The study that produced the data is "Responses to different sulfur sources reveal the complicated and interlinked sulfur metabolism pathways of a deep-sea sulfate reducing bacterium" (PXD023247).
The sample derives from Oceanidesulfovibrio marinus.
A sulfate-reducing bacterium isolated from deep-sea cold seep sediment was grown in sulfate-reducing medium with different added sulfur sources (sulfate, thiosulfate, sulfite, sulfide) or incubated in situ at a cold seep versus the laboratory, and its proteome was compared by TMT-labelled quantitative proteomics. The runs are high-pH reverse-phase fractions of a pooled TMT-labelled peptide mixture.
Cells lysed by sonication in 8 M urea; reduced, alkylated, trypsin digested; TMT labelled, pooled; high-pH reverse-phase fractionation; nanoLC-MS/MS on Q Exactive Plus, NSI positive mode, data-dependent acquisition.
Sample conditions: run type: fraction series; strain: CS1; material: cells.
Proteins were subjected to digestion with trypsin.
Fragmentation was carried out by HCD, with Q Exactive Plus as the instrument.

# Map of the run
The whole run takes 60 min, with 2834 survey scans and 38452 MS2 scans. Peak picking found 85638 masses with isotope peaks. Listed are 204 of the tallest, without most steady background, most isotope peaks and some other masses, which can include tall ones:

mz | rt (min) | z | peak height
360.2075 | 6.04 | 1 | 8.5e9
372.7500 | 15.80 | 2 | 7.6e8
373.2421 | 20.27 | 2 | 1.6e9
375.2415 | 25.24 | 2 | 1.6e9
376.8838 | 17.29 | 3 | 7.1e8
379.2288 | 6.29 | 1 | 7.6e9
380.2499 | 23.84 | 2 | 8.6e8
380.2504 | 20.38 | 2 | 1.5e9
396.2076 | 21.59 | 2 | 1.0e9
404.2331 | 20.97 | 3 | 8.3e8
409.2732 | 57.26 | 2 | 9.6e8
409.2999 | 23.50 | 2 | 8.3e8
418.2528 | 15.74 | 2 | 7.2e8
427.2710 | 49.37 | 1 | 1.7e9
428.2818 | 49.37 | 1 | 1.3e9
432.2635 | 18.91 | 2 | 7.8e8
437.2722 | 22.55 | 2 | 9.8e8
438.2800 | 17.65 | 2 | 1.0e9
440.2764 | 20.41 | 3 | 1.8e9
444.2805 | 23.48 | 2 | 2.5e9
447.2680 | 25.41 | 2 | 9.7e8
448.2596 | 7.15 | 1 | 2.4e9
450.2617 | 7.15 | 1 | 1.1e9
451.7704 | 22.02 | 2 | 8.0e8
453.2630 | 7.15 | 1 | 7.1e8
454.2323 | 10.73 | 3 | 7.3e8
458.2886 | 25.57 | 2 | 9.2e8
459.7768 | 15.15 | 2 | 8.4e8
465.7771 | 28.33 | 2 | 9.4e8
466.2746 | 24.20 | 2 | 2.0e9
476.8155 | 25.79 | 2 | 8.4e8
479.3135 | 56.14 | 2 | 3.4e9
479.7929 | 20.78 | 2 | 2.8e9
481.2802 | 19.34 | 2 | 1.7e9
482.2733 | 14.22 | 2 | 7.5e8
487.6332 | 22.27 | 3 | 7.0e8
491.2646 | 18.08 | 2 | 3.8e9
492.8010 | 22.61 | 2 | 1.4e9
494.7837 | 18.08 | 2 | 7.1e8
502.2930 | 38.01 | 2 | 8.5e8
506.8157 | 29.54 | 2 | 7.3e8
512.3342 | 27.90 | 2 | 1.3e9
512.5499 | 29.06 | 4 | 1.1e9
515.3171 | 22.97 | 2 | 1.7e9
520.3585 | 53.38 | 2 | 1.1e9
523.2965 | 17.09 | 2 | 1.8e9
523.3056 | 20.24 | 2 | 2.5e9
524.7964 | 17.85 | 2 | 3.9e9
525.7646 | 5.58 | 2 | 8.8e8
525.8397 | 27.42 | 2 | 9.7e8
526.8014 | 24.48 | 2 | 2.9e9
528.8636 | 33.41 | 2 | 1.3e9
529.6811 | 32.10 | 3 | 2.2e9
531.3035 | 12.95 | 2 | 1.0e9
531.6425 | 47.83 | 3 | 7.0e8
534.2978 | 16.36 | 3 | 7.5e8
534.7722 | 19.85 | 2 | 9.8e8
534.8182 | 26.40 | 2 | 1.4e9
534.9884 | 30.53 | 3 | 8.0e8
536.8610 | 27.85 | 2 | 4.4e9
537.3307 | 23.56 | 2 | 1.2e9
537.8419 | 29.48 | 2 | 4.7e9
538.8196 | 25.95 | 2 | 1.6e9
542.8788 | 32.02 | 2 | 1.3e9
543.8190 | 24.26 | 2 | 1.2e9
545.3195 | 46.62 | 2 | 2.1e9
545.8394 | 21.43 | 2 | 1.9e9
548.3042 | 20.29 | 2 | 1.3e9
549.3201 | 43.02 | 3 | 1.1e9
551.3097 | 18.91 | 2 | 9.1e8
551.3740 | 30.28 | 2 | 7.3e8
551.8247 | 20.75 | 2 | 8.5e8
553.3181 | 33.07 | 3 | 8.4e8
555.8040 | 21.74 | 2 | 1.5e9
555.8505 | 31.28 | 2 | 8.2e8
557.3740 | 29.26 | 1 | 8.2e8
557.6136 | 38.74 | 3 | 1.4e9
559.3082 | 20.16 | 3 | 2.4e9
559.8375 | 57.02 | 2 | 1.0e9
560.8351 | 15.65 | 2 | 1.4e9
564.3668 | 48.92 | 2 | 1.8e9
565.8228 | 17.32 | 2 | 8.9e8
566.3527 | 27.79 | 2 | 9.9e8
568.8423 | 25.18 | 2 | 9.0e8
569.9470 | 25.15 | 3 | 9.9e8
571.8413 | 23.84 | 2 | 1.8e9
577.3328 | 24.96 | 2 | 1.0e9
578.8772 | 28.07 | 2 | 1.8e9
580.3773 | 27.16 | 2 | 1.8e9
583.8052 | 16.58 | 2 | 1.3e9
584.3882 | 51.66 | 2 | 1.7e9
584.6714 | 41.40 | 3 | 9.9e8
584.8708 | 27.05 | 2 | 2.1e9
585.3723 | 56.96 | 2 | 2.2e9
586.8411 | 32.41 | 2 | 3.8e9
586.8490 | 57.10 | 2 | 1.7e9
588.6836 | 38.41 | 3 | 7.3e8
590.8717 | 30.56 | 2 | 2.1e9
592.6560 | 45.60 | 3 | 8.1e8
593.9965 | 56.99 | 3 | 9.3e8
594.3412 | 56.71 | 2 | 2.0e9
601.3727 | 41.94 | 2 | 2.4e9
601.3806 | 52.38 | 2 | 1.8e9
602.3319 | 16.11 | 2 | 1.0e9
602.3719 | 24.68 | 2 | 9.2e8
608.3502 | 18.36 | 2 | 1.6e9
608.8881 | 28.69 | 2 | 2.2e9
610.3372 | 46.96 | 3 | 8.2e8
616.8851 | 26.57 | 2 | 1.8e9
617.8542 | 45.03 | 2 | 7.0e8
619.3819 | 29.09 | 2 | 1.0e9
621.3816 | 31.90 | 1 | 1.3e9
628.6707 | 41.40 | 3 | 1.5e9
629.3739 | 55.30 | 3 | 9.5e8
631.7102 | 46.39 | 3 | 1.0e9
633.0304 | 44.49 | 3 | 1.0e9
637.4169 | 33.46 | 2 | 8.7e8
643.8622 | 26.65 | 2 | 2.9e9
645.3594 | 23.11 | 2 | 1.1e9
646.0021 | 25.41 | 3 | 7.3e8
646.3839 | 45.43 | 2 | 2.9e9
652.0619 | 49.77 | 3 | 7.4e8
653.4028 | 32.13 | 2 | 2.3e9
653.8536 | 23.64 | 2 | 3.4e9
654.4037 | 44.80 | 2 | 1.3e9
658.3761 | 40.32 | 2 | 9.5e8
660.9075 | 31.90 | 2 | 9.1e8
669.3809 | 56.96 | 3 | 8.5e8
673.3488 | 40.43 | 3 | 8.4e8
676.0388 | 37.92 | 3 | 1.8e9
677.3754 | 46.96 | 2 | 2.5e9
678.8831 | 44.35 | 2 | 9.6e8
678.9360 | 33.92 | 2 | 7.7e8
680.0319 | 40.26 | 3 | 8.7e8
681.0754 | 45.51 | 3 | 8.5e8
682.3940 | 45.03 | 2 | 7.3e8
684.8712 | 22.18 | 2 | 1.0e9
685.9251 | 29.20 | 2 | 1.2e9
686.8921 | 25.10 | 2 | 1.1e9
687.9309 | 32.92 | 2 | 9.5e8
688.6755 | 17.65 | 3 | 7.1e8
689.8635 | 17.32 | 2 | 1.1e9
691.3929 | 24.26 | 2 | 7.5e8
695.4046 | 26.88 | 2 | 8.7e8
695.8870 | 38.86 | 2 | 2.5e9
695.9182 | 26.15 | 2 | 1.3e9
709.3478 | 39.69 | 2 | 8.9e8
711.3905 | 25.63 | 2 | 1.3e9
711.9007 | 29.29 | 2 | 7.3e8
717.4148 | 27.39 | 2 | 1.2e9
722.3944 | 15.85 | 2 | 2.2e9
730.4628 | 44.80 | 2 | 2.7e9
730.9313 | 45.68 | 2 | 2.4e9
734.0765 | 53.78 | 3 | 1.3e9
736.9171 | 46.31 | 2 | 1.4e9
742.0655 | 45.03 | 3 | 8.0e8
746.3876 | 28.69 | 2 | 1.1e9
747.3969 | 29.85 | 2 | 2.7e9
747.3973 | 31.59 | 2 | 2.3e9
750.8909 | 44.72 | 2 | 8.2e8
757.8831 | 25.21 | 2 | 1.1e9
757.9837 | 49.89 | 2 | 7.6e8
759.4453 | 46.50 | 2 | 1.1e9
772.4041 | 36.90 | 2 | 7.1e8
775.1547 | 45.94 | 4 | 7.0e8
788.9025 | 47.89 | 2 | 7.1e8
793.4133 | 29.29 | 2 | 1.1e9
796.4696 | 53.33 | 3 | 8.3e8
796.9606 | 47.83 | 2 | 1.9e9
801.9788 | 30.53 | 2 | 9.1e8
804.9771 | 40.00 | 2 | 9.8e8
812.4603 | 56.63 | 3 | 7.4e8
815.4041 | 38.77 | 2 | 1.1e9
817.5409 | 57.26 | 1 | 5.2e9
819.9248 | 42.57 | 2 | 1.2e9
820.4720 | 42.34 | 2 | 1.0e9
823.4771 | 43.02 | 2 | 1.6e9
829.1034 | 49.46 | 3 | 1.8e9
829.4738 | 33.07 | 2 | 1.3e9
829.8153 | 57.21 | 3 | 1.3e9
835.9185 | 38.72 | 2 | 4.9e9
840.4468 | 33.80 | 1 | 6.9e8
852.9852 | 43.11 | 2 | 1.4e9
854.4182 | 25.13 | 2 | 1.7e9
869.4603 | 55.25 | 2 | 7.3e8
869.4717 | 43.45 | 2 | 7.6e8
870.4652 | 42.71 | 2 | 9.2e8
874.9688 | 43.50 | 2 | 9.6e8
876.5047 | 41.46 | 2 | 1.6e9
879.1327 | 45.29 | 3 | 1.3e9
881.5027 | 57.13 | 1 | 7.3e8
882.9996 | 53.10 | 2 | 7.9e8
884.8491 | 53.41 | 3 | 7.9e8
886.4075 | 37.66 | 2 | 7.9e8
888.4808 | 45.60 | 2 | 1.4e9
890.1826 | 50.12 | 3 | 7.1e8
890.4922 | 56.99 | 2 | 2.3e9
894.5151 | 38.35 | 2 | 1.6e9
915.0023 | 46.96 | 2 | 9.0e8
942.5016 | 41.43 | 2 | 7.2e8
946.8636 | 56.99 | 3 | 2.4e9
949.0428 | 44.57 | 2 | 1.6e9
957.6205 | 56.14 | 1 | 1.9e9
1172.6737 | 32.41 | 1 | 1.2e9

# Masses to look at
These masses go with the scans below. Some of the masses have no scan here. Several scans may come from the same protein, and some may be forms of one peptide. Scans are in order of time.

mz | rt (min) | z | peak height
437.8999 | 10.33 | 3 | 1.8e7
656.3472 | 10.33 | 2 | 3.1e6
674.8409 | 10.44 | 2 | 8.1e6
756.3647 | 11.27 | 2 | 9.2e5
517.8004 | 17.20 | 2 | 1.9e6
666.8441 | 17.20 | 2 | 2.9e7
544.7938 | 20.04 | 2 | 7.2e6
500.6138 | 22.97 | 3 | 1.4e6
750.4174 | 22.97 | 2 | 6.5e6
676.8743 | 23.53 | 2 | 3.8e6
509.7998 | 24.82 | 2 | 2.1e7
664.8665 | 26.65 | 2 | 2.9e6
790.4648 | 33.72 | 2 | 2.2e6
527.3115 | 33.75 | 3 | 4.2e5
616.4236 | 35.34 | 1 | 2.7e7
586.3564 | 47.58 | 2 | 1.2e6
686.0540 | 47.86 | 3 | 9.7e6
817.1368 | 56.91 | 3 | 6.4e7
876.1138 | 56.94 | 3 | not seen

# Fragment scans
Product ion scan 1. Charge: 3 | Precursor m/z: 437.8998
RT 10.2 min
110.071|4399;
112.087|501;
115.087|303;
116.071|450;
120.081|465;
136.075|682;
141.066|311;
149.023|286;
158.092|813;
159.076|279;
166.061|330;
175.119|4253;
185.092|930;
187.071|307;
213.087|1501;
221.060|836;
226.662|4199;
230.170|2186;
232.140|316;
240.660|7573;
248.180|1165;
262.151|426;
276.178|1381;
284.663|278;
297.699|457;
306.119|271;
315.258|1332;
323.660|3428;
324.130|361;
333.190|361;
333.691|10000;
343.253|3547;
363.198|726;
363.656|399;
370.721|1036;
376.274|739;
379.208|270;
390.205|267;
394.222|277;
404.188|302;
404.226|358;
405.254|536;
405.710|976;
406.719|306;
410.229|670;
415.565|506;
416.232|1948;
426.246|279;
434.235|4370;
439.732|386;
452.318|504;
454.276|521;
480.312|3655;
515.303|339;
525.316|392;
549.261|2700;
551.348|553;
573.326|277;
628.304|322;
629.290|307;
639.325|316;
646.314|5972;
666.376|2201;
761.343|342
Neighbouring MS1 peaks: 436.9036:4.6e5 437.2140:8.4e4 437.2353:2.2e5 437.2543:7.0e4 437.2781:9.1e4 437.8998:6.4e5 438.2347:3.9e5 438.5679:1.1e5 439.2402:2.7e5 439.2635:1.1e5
Annotated peaks: immonium H = 110.071, immonium R-NH3 = 112.087, y1-NH3 = 158.092, int. AD-CO = 159.076, y1 = 175.119, int. DP-CO = 185.092, int. AD = 187.071, int. DP = 213.087, cleaved tag = 230.170, b2++ = 240.660, y2 = 262.151, b3++ = 276.178, a1 = 315.258, y6++ = 323.660, int. HAD = 324.130, b4++ = 333.691, b1 = 343.253, y3 = 363.198, y4 = 434.235, b6++ = 439.732, a2 = 452.318, b2 = 480.312, y5 = 549.261, b3 = 551.348, y6-H2O = 628.304, y6-NH3 = 629.290, y6 = 646.314, b4 = 666.376, y7 = 761.343
Possible identities:
1. (tmt)-IHADPDATSR (confidence 99%)
Protein: SAM-dependent methyltransferase (DQK91_11540, A0A6P1ZI15)

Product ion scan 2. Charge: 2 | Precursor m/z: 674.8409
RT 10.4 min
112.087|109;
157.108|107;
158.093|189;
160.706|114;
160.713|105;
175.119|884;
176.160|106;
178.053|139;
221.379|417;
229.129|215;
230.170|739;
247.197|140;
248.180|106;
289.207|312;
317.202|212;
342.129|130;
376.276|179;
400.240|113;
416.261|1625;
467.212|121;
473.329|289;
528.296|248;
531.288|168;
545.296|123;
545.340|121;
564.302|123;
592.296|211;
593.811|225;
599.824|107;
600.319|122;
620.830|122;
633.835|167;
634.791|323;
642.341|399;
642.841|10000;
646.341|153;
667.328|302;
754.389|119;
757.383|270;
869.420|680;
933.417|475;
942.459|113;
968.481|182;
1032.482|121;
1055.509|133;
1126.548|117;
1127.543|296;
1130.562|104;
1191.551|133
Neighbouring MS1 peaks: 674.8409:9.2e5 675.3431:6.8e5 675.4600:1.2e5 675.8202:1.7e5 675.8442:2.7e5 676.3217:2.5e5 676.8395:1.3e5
Annotated peaks: immonium R-NH3 = 112.087, y1-H2O = 157.108, y1-NH3 = 158.093, y1 = 175.119, y2-NH3 = 229.129, cleaved tag = 230.170, a1 = 289.207, b1 = 317.202, int. PED = 342.129, b2-CH4SO = 400.240, y4 = 416.261, b3-CH4SO = 528.296, y5 = 531.288, a3 = 564.302, b3 = 592.296, p-CH4SO++ = 642.841, b5-CH4SO = 754.389, y7 = 757.383, b6-CH4SO = 869.420, b6 = 933.417, y9-CH4SO = 968.481, b7 = 1032.482
Possible identities:
1. (tmt)-SM(ox)QPEDVAAR (confidence 99%)
Protein: SAM-dependent methyltransferase (DQK91_11540, A0A6P1ZI15)

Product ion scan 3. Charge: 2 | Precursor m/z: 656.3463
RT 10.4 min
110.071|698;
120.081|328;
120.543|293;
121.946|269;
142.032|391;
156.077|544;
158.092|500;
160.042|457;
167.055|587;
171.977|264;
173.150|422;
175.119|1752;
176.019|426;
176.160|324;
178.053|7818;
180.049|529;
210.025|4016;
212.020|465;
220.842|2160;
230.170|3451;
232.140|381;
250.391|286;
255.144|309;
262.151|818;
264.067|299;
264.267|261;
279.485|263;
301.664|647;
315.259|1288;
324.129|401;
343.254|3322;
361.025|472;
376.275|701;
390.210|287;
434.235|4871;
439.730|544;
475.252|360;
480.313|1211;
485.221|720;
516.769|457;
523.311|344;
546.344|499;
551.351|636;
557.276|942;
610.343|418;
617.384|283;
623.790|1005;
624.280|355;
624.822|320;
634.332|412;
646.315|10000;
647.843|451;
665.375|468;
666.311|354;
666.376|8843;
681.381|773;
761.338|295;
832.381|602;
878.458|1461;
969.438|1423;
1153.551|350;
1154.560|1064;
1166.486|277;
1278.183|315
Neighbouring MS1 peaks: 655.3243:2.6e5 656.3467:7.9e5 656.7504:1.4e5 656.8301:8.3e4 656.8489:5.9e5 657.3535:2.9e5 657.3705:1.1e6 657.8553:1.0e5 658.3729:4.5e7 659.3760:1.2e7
The same neutral mass as scan 1, in a different charge state and at about the same time. Recurring here: scan 1's b3, b4, b6++, y1, y2, y4, y6 and y7.
Annotated peaks: immonium H = 110.071, y1-NH3 = 158.092, y1 = 175.119, cleaved tag = 230.170, y2 = 262.151, a1 = 315.259, int. HAD = 324.129, b1 = 343.254, y4 = 434.235, b6++ = 439.730, b7++ = 475.252, b2 = 480.313, y9++ = 485.221, b8-H2O++ = 516.769, b3 = 551.351, y6 = 646.315, b4 = 666.376, y7 = 761.338, y8 = 832.381, b6 = 878.458, y9 = 969.438
Possible identities:
1. (tmt)-IHADPDATSR (confidence 99%)
Protein: SAM-dependent methyltransferase (DQK91_11540, A0A6P1ZI15)

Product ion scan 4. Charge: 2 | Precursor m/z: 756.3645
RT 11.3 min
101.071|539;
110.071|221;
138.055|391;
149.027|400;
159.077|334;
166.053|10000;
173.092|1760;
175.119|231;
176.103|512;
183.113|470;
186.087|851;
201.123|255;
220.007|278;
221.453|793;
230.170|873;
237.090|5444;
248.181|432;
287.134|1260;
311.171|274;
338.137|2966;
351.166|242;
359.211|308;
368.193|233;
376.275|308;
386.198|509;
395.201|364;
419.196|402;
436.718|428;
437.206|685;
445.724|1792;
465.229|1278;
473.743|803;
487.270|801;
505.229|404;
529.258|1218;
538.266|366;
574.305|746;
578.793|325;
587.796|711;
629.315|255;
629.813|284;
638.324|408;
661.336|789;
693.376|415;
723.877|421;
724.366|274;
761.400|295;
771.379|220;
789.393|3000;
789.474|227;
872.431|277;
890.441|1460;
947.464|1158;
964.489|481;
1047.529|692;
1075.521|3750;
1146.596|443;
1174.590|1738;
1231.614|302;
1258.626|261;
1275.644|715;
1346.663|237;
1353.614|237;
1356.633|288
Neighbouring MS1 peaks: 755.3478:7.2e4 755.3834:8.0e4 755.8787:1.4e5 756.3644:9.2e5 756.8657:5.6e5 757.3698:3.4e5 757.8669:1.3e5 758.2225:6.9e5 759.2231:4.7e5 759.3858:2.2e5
Annotated peaks: immonium Q = 101.071, int. TG = 159.077, y1 = 166.053, y2-CH4SO = 173.092, int. VT-H2O = 183.113, int. GQ = 186.087, int. VT = 201.123, cleaved tag = 230.170, y2 = 237.090, int. QTG = 287.134, y3 = 338.137, y4-H2O = 419.196, y4 = 437.206, b3 = 487.270, b4 = 574.305, b5 = 661.336, p-CH4SO++ = 724.366, a6 = 761.400, b6-H2O = 771.379, b6 = 789.393, b7-H2O = 872.431, b7 = 890.441, b8 = 947.464, a9 = 1047.529, b9 = 1075.521, a10 = 1146.596, b10 = 1174.590, b11 = 1275.644, b12 = 1346.663
Possible identities:
1. (tmt)-AGESSQTGQVTAM(ox) (confidence 99%)
Protein: ADP-ribosylglycohydrolase family protein (E8L03_07430, A0ABX6NDX8)

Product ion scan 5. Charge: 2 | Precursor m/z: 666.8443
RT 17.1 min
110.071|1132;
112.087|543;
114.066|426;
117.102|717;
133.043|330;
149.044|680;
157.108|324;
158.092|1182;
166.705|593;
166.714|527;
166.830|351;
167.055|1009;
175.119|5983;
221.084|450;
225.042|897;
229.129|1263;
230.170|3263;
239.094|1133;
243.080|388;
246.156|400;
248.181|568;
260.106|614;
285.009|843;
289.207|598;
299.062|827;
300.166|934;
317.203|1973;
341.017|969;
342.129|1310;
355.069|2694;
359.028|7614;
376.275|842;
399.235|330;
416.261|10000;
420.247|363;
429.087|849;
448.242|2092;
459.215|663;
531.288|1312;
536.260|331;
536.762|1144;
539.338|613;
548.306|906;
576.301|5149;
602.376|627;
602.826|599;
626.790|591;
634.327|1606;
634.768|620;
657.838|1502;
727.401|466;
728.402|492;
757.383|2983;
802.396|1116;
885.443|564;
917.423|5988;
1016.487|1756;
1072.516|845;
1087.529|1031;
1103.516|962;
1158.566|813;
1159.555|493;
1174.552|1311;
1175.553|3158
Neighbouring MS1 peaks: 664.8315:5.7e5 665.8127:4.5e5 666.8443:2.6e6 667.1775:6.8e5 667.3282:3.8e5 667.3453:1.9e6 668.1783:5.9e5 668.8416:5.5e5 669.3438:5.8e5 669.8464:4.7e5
Compared with scan 2, the neutral mass is about 15.99 Da lighter. Shared peaks include that scan's b1, y1, y4, y5 and y7. Moved by the same mass: that scan's b3 to 576.301, b6 to 917.423, b7 to 1016.487.
Annotated peaks: immonium R-NH3 = 112.087, y1-H2O = 157.108, y1-NH3 = 158.092, y1 = 175.119, y2-NH3 = 229.129, cleaved tag = 230.170, y2 = 246.156, int. MQ = 260.106, a1 = 289.207, y3-NH3 = 300.166, b1 = 317.203, int. PED = 342.129, y4-NH3 = 399.235, y4 = 416.261, a2 = 420.247, b2 = 448.242, y5 = 531.288, a3 = 548.306, b3 = 576.301, p-H2O++ = 657.838, y7 = 757.383, b5 = 802.396, y8 = 885.443, b6 = 917.423, b7 = 1016.487, b8 = 1087.529, b9 = 1158.566
Possible identities:
1. (tmt)-SMQPEDVAAR (confidence 99%)
Protein: SAM-dependent methyltransferase (DQK91_11540, A0A6P1ZI15)

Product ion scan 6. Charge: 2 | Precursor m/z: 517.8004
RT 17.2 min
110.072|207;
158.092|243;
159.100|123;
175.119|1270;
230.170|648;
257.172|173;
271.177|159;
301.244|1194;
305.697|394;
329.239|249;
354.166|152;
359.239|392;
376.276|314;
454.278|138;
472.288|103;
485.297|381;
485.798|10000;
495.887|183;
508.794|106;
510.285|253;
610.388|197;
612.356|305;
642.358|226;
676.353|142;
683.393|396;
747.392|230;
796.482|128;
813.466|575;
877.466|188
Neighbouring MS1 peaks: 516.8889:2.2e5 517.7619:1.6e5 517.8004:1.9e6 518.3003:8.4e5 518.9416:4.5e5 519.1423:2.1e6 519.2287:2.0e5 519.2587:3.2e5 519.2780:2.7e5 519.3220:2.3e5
Annotated peaks: y1-NH3 = 158.092, y1 = 175.119, cleaved tag = 230.170, y2-NH3 = 271.177, a1 = 301.244, b1 = 329.239, y3 = 359.239, p-CH4SO++ = 485.798, p-H2O++ = 508.794, b4-CH4SO = 612.356, y6-CH4SO = 642.358, b4 = 676.353, b5-CH4SO = 683.393, b5 = 747.392, b6-CH4SO = 796.482
Possible identities:
1. (tmt)-VM(ox)AEAIR (confidence 90%)
Protein: ABC transporter substrate-binding protein (E8L03_20535, A0ABX6NNF5)

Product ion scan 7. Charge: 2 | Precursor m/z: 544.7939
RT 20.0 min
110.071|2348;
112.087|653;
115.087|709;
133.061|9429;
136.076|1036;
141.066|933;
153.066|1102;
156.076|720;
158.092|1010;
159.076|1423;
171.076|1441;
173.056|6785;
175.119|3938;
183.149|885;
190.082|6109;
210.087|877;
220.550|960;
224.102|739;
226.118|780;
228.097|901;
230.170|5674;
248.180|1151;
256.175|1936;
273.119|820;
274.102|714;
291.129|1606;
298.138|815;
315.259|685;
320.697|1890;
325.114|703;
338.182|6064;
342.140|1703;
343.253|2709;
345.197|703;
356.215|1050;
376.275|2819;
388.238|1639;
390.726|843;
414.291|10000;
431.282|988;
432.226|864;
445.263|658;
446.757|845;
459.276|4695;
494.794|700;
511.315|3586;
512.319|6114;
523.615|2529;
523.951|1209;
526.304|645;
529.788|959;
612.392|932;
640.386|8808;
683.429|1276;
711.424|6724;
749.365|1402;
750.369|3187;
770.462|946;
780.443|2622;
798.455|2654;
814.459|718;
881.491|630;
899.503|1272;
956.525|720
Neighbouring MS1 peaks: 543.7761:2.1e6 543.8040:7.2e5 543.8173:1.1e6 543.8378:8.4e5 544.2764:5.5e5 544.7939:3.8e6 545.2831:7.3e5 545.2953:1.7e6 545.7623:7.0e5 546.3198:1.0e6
Annotated peaks: y1 = 133.061, int. AS-H2O = 141.066, int. AS = 159.076, y2-NH3 = 173.056, y2 = 190.082, cleaved tag = 230.170, y3-H2O = 273.119, y3-NH3 = 274.102, y3 = 291.129, int. APE = 298.138, a1 = 315.259, b1 = 343.253, b2 = 414.291, a4 = 612.392, b4 = 640.386, a5 = 683.429, b5 = 711.424, a6 = 770.462, b6-H2O = 780.443, b6 = 798.455, b7-H2O = 881.491, b7 = 899.503, b8 = 956.525
Possible identities:
1. (tmt)-LAPEASTGN (confidence 99%)
Protein: ABC transporter substrate-binding protein (E8L03_20535, A0ABX6NNF5)

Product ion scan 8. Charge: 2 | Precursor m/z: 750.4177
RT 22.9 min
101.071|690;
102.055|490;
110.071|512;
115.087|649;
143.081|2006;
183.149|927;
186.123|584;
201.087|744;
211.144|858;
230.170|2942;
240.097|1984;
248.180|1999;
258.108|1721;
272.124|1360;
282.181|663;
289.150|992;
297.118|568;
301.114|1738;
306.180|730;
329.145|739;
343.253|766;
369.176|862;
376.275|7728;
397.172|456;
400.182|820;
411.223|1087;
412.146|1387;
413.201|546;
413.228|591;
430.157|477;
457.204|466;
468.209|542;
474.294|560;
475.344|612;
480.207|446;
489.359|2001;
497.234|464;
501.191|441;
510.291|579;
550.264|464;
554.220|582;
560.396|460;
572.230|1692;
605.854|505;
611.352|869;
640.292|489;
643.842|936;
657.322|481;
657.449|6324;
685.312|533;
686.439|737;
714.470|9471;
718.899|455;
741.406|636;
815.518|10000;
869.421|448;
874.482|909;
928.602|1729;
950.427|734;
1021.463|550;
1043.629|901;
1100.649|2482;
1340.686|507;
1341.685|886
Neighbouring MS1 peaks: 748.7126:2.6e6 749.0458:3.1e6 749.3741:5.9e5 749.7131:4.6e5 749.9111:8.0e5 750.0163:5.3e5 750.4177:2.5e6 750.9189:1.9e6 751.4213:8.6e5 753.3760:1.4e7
Annotated peaks: immonium Q = 101.071, immonium E = 102.055, a2 = 115.087, b2 = 143.081, int. AE = 201.087, cleaved tag = 230.170, int. EQ-H2O = 240.097, int. EQ = 258.108, b3 = 272.124, int. PAI = 282.181, int. QGD = 301.114, int. AEQ = 329.145, y1 = 376.275, b4 = 400.182, int. EQGD = 430.157, b5 = 457.204, y2 = 489.359, b6-H2O = 554.220, y3 = 560.396, b6 = 572.230, y10-H2O++ = 605.854, a7 = 657.322, y4 = 657.449, b7 = 685.312, y5 = 714.470, p-H2O++ = 741.406, y6 = 815.518, y7 = 928.602, y8 = 1043.629, y9 = 1100.649
Possible identities:
1. AAEQGDITGPAIK(tmt) (confidence 99%)
Protein: ABC transporter substrate-binding protein (E8L03_20535, A0ABX6NNF5)

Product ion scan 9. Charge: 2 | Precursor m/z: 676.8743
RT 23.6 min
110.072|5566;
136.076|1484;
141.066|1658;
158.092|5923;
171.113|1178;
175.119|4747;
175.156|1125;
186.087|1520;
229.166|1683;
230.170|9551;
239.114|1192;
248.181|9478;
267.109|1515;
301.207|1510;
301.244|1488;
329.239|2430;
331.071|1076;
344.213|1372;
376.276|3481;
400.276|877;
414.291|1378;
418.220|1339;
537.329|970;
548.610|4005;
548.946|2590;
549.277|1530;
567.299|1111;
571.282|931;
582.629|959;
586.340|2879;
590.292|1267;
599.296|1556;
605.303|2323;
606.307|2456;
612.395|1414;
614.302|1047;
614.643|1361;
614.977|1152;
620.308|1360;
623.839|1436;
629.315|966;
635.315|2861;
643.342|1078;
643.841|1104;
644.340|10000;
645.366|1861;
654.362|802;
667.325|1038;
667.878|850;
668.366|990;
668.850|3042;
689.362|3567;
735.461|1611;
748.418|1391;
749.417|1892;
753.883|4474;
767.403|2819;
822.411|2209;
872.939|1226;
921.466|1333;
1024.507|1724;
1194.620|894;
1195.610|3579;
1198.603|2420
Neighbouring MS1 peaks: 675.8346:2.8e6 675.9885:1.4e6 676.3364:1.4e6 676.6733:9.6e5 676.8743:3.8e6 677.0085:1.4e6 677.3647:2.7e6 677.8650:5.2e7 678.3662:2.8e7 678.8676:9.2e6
Annotated peaks: immonium Y = 136.076, y1-NH3 = 158.092, y1 = 175.119, cleaved tag = 230.170, a1 = 301.244, b1 = 329.239, b2 = 400.276, b4 = 586.340, p-NH3++ = 668.366, y6 = 767.403, y9 = 1024.507
Possible identities:
1. (tmt)-VAADYSTQLR (confidence 99%)
Protein: ABC transporter substrate-binding protein (E8L03_20535, A0ABX6NNF5)

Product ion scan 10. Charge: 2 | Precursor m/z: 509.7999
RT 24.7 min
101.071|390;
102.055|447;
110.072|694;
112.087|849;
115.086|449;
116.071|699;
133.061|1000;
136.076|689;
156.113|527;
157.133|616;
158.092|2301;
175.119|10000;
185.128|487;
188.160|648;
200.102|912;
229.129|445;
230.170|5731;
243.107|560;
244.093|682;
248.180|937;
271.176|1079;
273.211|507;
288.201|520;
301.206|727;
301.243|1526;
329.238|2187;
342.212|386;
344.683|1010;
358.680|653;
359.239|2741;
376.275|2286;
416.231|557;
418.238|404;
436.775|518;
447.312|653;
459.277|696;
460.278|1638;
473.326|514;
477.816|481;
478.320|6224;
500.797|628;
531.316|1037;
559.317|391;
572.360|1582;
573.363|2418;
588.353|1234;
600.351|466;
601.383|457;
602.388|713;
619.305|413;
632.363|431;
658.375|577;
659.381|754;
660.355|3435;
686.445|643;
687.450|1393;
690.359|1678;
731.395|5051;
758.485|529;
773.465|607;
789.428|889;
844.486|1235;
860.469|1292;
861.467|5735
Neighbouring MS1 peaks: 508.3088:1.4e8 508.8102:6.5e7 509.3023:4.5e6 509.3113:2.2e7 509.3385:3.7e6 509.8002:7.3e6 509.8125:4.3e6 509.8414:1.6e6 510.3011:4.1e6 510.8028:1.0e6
Against scan 6, the neutral mass is about 16.00 Da lighter. Recurring here: scan 6's b1, y1 and y3. Shifted by that mass: that scan's b4 to 660.355, b5 to 731.395.
Annotated peaks: immonium E = 102.055, immonium R-NH3 = 112.087, int. AI-CO = 157.133, y1-NH3 = 158.092, y1 = 175.119, int. AI = 185.128, cleaved tag = 230.170, y2-NH3 = 271.176, y2 = 288.201, a1 = 301.243, b1 = 329.238, y3-NH3 = 342.212, y3 = 359.239, b2 = 460.278, p-H2O++ = 500.797, b3 = 531.316, y5 = 559.317, a4 = 632.363, b4 = 660.355, y6 = 690.359, b5 = 731.395, b6 = 844.486
Possible identities:
1. (tmt)-VMAEAIR (confidence 98%)
Protein: ABC transporter substrate-binding protein (E8L03_20535, A0ABX6NNF5)

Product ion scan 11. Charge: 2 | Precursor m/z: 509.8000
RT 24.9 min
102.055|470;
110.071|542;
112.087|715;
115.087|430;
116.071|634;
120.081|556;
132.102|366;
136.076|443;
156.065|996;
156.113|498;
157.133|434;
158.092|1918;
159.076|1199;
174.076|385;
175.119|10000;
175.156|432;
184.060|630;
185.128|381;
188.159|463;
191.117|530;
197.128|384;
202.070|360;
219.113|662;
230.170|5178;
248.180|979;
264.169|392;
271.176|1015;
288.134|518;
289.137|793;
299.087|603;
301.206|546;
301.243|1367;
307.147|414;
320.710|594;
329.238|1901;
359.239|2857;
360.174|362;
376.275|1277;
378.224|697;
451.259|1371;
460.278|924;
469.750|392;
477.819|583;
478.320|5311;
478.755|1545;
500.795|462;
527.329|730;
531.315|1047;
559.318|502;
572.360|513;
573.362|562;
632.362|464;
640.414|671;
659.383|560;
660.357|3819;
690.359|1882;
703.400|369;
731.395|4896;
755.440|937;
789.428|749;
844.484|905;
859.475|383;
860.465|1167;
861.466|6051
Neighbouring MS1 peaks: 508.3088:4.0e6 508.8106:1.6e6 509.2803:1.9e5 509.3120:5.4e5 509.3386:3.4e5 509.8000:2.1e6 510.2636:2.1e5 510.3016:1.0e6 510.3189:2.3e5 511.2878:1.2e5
Same precursor as scan 10 and at about the same time. Recurring here: scan 10's b3, b4, b5, b6, y1, y3, y5 and y6.
Annotated peaks: immonium E = 102.055, immonium R-NH3 = 112.087, int. AI-CO = 157.133, y1-NH3 = 158.092, y1 = 175.119, int. AI = 185.128, cleaved tag = 230.170, y2-NH3 = 271.176, a1 = 301.243, b1 = 329.238, y3 = 359.239, b2 = 460.278, p-H2O++ = 500.795, b3 = 531.315, y5 = 559.318, a4 = 632.362, b4 = 660.357, y6 = 690.359, a5 = 703.400, b5 = 731.395, b6 = 844.484
Possible identities:
1. (tmt)-VMAEAIR (confidence 98%)
Protein: ABC transporter substrate-binding protein (E8L03_20535, A0ABX6NNF5)

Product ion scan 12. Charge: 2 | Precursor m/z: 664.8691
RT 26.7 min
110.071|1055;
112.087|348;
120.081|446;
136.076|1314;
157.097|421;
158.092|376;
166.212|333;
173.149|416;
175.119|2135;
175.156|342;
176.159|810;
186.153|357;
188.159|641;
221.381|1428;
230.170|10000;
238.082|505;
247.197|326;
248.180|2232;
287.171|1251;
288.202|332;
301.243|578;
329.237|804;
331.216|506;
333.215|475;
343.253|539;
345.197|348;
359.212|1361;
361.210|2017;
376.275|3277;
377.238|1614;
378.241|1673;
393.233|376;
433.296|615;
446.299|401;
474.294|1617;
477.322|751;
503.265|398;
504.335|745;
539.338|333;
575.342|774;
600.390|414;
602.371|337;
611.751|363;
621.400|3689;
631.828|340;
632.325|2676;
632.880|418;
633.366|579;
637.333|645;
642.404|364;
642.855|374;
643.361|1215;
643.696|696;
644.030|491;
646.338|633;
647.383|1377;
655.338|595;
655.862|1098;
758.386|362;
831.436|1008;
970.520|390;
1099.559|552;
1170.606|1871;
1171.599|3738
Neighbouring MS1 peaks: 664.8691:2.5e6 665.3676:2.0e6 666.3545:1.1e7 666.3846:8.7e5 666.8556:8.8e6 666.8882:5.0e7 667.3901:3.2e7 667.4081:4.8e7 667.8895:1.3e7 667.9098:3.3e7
Annotated peaks: immonium Y = 136.076, cleaved tag = 230.170, a1 = 331.216, b1 = 359.212, y1 = 376.275, y2 = 477.322, b3 = 503.265, p-H2O++ = 655.862, y6 = 970.520
Possible identities:
1. (tmt)-EGSYWTK(tmt) (confidence 70%)
2. another sequence or form (confidence 30%)
Protein: Succinate--CoA ligase subunit alpha (DQK91_05205, A0A6P1ZNV9), if the peptide is right

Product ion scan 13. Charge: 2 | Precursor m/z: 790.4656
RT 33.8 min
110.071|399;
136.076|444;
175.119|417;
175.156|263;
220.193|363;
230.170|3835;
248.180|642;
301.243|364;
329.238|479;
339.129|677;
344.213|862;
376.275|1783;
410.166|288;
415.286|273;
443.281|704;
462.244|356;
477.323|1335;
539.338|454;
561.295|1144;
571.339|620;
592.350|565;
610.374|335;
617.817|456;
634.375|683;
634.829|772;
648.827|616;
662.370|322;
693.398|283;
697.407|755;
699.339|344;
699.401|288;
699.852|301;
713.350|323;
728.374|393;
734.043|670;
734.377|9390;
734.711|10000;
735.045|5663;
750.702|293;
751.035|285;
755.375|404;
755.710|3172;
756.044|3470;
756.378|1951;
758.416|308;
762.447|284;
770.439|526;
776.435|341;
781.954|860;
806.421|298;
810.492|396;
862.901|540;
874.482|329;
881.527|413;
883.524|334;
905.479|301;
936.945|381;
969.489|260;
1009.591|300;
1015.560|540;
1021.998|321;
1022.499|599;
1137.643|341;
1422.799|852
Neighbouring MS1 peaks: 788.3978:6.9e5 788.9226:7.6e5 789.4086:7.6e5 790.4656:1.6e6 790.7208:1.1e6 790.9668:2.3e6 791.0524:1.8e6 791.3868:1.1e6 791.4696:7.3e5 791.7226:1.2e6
Annotated peaks: immonium Y = 136.076, cleaved tag = 230.170, b1 = 344.213, y1 = 376.275, a2 = 415.286, b2 = 443.281, y2 = 539.338, b3 = 571.339, y3 = 610.374, y4 = 697.407, b4 = 699.401, b5 = 770.439, p-NH3++ = 781.954, y5 = 810.492, y6 = 881.527, b6 = 883.524, y7 = 1009.591, y8 = 1137.643
Possible identities:
1. (tmt)-NVQQALSAYK(tmt) (confidence 90%)
Protein: ABC transporter substrate-binding protein (E8L03_20535, A0ABX6NNF5)

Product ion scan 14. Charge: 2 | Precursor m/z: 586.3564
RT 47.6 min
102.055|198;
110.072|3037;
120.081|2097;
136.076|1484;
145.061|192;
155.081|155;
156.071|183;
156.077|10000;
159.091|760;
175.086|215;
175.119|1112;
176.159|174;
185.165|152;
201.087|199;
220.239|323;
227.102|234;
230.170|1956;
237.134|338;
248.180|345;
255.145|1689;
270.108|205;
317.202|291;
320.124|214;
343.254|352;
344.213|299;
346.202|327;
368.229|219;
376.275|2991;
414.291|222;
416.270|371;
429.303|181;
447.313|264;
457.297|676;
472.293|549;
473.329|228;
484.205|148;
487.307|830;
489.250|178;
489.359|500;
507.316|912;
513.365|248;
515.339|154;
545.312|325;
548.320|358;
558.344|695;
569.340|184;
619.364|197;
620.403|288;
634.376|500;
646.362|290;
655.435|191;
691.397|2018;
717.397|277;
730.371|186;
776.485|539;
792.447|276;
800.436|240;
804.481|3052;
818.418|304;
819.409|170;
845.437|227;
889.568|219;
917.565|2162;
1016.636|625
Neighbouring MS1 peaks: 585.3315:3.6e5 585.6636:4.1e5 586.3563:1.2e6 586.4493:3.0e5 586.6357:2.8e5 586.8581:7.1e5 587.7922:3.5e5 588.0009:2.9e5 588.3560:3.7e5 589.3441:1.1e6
Annotated peaks: immonium H = 110.072, immonium F = 120.081, y1 = 156.077, cleaved tag = 230.170, y2-H2O = 237.134, y2 = 255.145, b1 = 317.202, y3 = 368.229, b2 = 416.270, b3 = 487.307, b4 = 634.376, b5 = 691.397, a6 = 776.485, b6 = 804.481, a7 = 889.568, b7 = 917.565, b8 = 1016.636
Possible identities:
1. (tmt)-SVAFGLLVH (confidence 99%)
Protein: ADP-ribosylglycohydrolase family protein (E8L03_07430, A0ABX6NDX8)

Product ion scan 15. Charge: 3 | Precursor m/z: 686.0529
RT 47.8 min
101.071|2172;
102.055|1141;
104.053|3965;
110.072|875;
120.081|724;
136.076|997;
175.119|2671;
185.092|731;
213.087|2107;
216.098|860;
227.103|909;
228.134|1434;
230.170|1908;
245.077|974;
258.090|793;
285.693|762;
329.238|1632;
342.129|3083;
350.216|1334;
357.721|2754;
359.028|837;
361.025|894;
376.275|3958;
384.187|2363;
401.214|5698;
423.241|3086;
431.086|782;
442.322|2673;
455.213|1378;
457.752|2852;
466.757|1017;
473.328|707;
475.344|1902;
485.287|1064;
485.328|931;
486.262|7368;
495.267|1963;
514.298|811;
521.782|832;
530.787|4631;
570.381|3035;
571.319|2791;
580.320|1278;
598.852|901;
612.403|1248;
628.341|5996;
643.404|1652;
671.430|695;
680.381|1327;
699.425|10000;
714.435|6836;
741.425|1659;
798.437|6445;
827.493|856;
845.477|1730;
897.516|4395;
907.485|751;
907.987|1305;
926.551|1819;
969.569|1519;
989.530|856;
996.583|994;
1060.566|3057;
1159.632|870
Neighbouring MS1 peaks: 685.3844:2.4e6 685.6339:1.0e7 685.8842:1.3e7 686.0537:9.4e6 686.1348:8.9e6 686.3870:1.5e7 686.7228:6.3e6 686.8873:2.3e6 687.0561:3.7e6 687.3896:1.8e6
Annotated peaks: immonium E = 102.055, immonium M = 104.053, y1 = 175.119, int. SGA = 216.098, int. GAV = 228.134, cleaved tag = 230.170, y3-NH3 = 384.187, y3 = 401.214, b3 = 485.328, y4 = 514.298, y5 = 571.319, y6 = 628.341, b5 = 643.404, p-NH3+++ = 680.381, b6 = 714.435, y7 = 741.425, b7 = 845.477, y9 = 897.516, b9 = 989.530, y10 = 996.583, b10 = 1060.566, b11 = 1159.632
Possible identities:
1. (tmt)-AALTGAMSGAVVGLGGIPER (confidence 99%)
Protein: ADP-ribosylglycohydrolase family protein (E8L03_07430, A0ABX6NDX8)
Probable co-eluting peptide: (tmt)-VIQEVQPDELYNLAAQSHVK(tmt), charge 4, m/z 685.63; its peaks: y1 = 376.275, b2 = 442.322, y2 = 475.344, b3 = 570.381, y3 = 612.403, b4 = 699.425, y5 = 827.493, b6 = 926.551, y7 = 969.569

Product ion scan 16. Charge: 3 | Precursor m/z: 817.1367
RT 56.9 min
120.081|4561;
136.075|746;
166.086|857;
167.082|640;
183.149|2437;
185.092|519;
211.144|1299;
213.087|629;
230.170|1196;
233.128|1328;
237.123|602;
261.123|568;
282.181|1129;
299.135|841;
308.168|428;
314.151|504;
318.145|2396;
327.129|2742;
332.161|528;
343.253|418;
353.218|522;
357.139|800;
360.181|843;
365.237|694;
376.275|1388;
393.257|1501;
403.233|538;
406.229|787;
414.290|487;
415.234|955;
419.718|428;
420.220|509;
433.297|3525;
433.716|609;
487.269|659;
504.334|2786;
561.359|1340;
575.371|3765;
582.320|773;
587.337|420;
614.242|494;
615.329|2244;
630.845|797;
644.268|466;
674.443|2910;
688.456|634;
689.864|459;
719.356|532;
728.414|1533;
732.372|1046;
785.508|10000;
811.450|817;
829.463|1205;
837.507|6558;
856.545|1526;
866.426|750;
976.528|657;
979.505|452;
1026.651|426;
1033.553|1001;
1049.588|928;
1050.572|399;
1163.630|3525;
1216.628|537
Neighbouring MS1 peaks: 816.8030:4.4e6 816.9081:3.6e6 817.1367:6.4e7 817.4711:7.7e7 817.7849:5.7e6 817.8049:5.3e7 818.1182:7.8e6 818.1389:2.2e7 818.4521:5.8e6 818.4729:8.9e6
Annotated peaks: immonium F = 120.081, immonium Y = 136.075, int. PI-CO = 183.149, int. PD-CO = 185.092, int. PI = 211.144, int. PD = 213.087, cleaved tag = 230.170, int. YP-CO = 233.128, int. YP = 261.123, int. LAP = 282.181, int. PYG = 318.145, int. PDN = 327.129, b1 = 343.253, int. APIA = 353.218, y1 = 376.275, y6++ = 393.257, b2 = 414.290, y2 = 433.297, y3 = 504.334, b3 = 561.359, y4 = 575.371, int. PDNPYG = 644.268, b4 = 674.443, y5 = 688.456, y6 = 785.508, b5 = 837.507, y7 = 856.545, y9 = 1026.651, b7 = 1049.588, b8 = 1163.630
Possible identities:
1. (tmt)-IAFIYPDNPYGLAPIAAGK(tmt) (confidence 99%)
Protein: ABC transporter substrate-binding protein (E8L03_20535, A0ABX6NNF5)

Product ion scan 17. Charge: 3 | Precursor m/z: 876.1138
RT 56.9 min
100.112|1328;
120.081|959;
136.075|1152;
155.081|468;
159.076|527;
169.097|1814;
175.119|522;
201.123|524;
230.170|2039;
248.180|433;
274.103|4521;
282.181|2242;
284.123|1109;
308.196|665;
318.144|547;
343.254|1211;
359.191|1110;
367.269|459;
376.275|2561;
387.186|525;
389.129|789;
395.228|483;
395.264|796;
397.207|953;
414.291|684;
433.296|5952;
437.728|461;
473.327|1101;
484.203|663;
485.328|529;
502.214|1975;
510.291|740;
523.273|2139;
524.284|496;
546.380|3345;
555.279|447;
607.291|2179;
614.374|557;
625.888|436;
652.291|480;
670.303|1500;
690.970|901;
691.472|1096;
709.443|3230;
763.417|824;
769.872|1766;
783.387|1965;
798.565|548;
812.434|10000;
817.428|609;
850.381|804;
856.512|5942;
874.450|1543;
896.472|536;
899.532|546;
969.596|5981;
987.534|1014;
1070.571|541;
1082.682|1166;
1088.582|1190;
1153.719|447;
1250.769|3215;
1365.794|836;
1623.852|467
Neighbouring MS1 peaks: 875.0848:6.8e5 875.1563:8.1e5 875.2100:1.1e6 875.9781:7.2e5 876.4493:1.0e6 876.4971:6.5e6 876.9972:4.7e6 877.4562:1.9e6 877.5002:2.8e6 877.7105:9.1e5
Annotated peaks: immonium F = 120.081, cleaved tag = 230.170, y4 = 523.273, b3 = 607.291, y13++ = 769.872, b5 = 817.428, y7 = 850.381, b6 = 874.450, b7 = 987.534, b8-H2O = 1070.571, b8 = 1088.582
Possible identities:
1. (tmt)-DFDPLGLTPPISFFPDDHRPN (confidence 85%)
2. another sequence or form (confidence 15%)
Protein: ABC transporter substrate-binding protein (E8L03_20535, A0ABX6NNF5)

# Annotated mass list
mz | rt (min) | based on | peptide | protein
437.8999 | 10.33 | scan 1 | (tmt)-IHADPDATSR | SAM-dependent methyltransferase (A0A6P1ZI15)
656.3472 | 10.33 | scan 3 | (tmt)-IHADPDATSR | SAM-dependent methyltransferase (A0A6P1ZI15)
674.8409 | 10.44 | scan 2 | (tmt)-SM(ox)QPEDVAAR | SAM-dependent methyltransferase (A0A6P1ZI15)
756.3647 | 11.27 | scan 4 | (tmt)-AGESSQTGQVTAM(ox) | ADP-ribosylglycohydrolase family protein (A0ABX6NDX8)
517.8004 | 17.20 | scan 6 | (tmt)-VM(ox)AEAIR | ABC transporter substrate-binding protein (A0ABX6NNF5)
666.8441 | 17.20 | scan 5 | (tmt)-SMQPEDVAAR | SAM-dependent methyltransferase (A0A6P1ZI15)
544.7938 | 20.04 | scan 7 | (tmt)-LAPEASTGN | ABC transporter substrate-binding protein (A0ABX6NNF5)
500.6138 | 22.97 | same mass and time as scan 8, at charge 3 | AAEQGDITGPAIK(tmt) | ABC transporter substrate-binding protein (A0ABX6NNF5)
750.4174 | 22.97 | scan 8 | AAEQGDITGPAIK(tmt) | ABC transporter substrate-binding protein (A0ABX6NNF5)
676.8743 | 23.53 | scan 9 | (tmt)-VAADYSTQLR | ABC transporter substrate-binding protein (A0ABX6NNF5)
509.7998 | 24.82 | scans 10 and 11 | (tmt)-VMAEAIR | ABC transporter substrate-binding protein (A0ABX6NNF5)
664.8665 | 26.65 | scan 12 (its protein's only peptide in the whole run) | (tmt)-EGSYWTK(tmt) (uncertain) | Succinate--CoA ligase subunit alpha (A0A6P1ZNV9), if the peptide is right (rests on one peptide)
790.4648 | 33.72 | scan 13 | (tmt)-NVQQALSAYK(tmt) | ABC transporter substrate-binding protein (A0ABX6NNF5)
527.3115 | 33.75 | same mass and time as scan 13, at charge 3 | (tmt)-NVQQALSAYK(tmt) | ABC transporter substrate-binding protein (A0ABX6NNF5)
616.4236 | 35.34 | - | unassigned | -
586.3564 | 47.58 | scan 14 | (tmt)-SVAFGLLVH | ADP-ribosylglycohydrolase family protein (A0ABX6NDX8)
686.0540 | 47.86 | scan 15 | (tmt)-AALTGAMSGAVVGLGGIPER | ADP-ribosylglycohydrolase family protein (A0ABX6NDX8)
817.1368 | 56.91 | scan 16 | (tmt)-IAFIYPDNPYGLAPIAAGK(tmt) | ABC transporter substrate-binding protein (A0ABX6NNF5)
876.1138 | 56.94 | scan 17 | (tmt)-DFDPLGLTPPISFFPDDHRPN | ABC transporter substrate-binding protein (A0ABX6NNF5)

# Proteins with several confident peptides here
- Scans 1, 2, 3 and 5: 2 peptides of SAM-dependent methyltransferase (DQK91_11540, A0A6P1ZI15). These scans cover residues 38-57 of its 330 residues.
- Scans 4, 14 and 15: 3 peptides of ADP-ribosylglycohydrolase family protein (E8L03_07430, A0ABX6NDX8). These scans cover residues 60-72, 178-186 and 298-317 of its 340 residues.
- Scans 6, 7, 8, 9, 10, 11, 13, 16 and 17: 7 peptides of ABC transporter substrate-binding protein (E8L03_20535, A0ABX6NNF5). These scans cover residues 91-100, 153-162, 180-198, 275-283, 324-330, 332-344 and 352-372 of its 402 residues.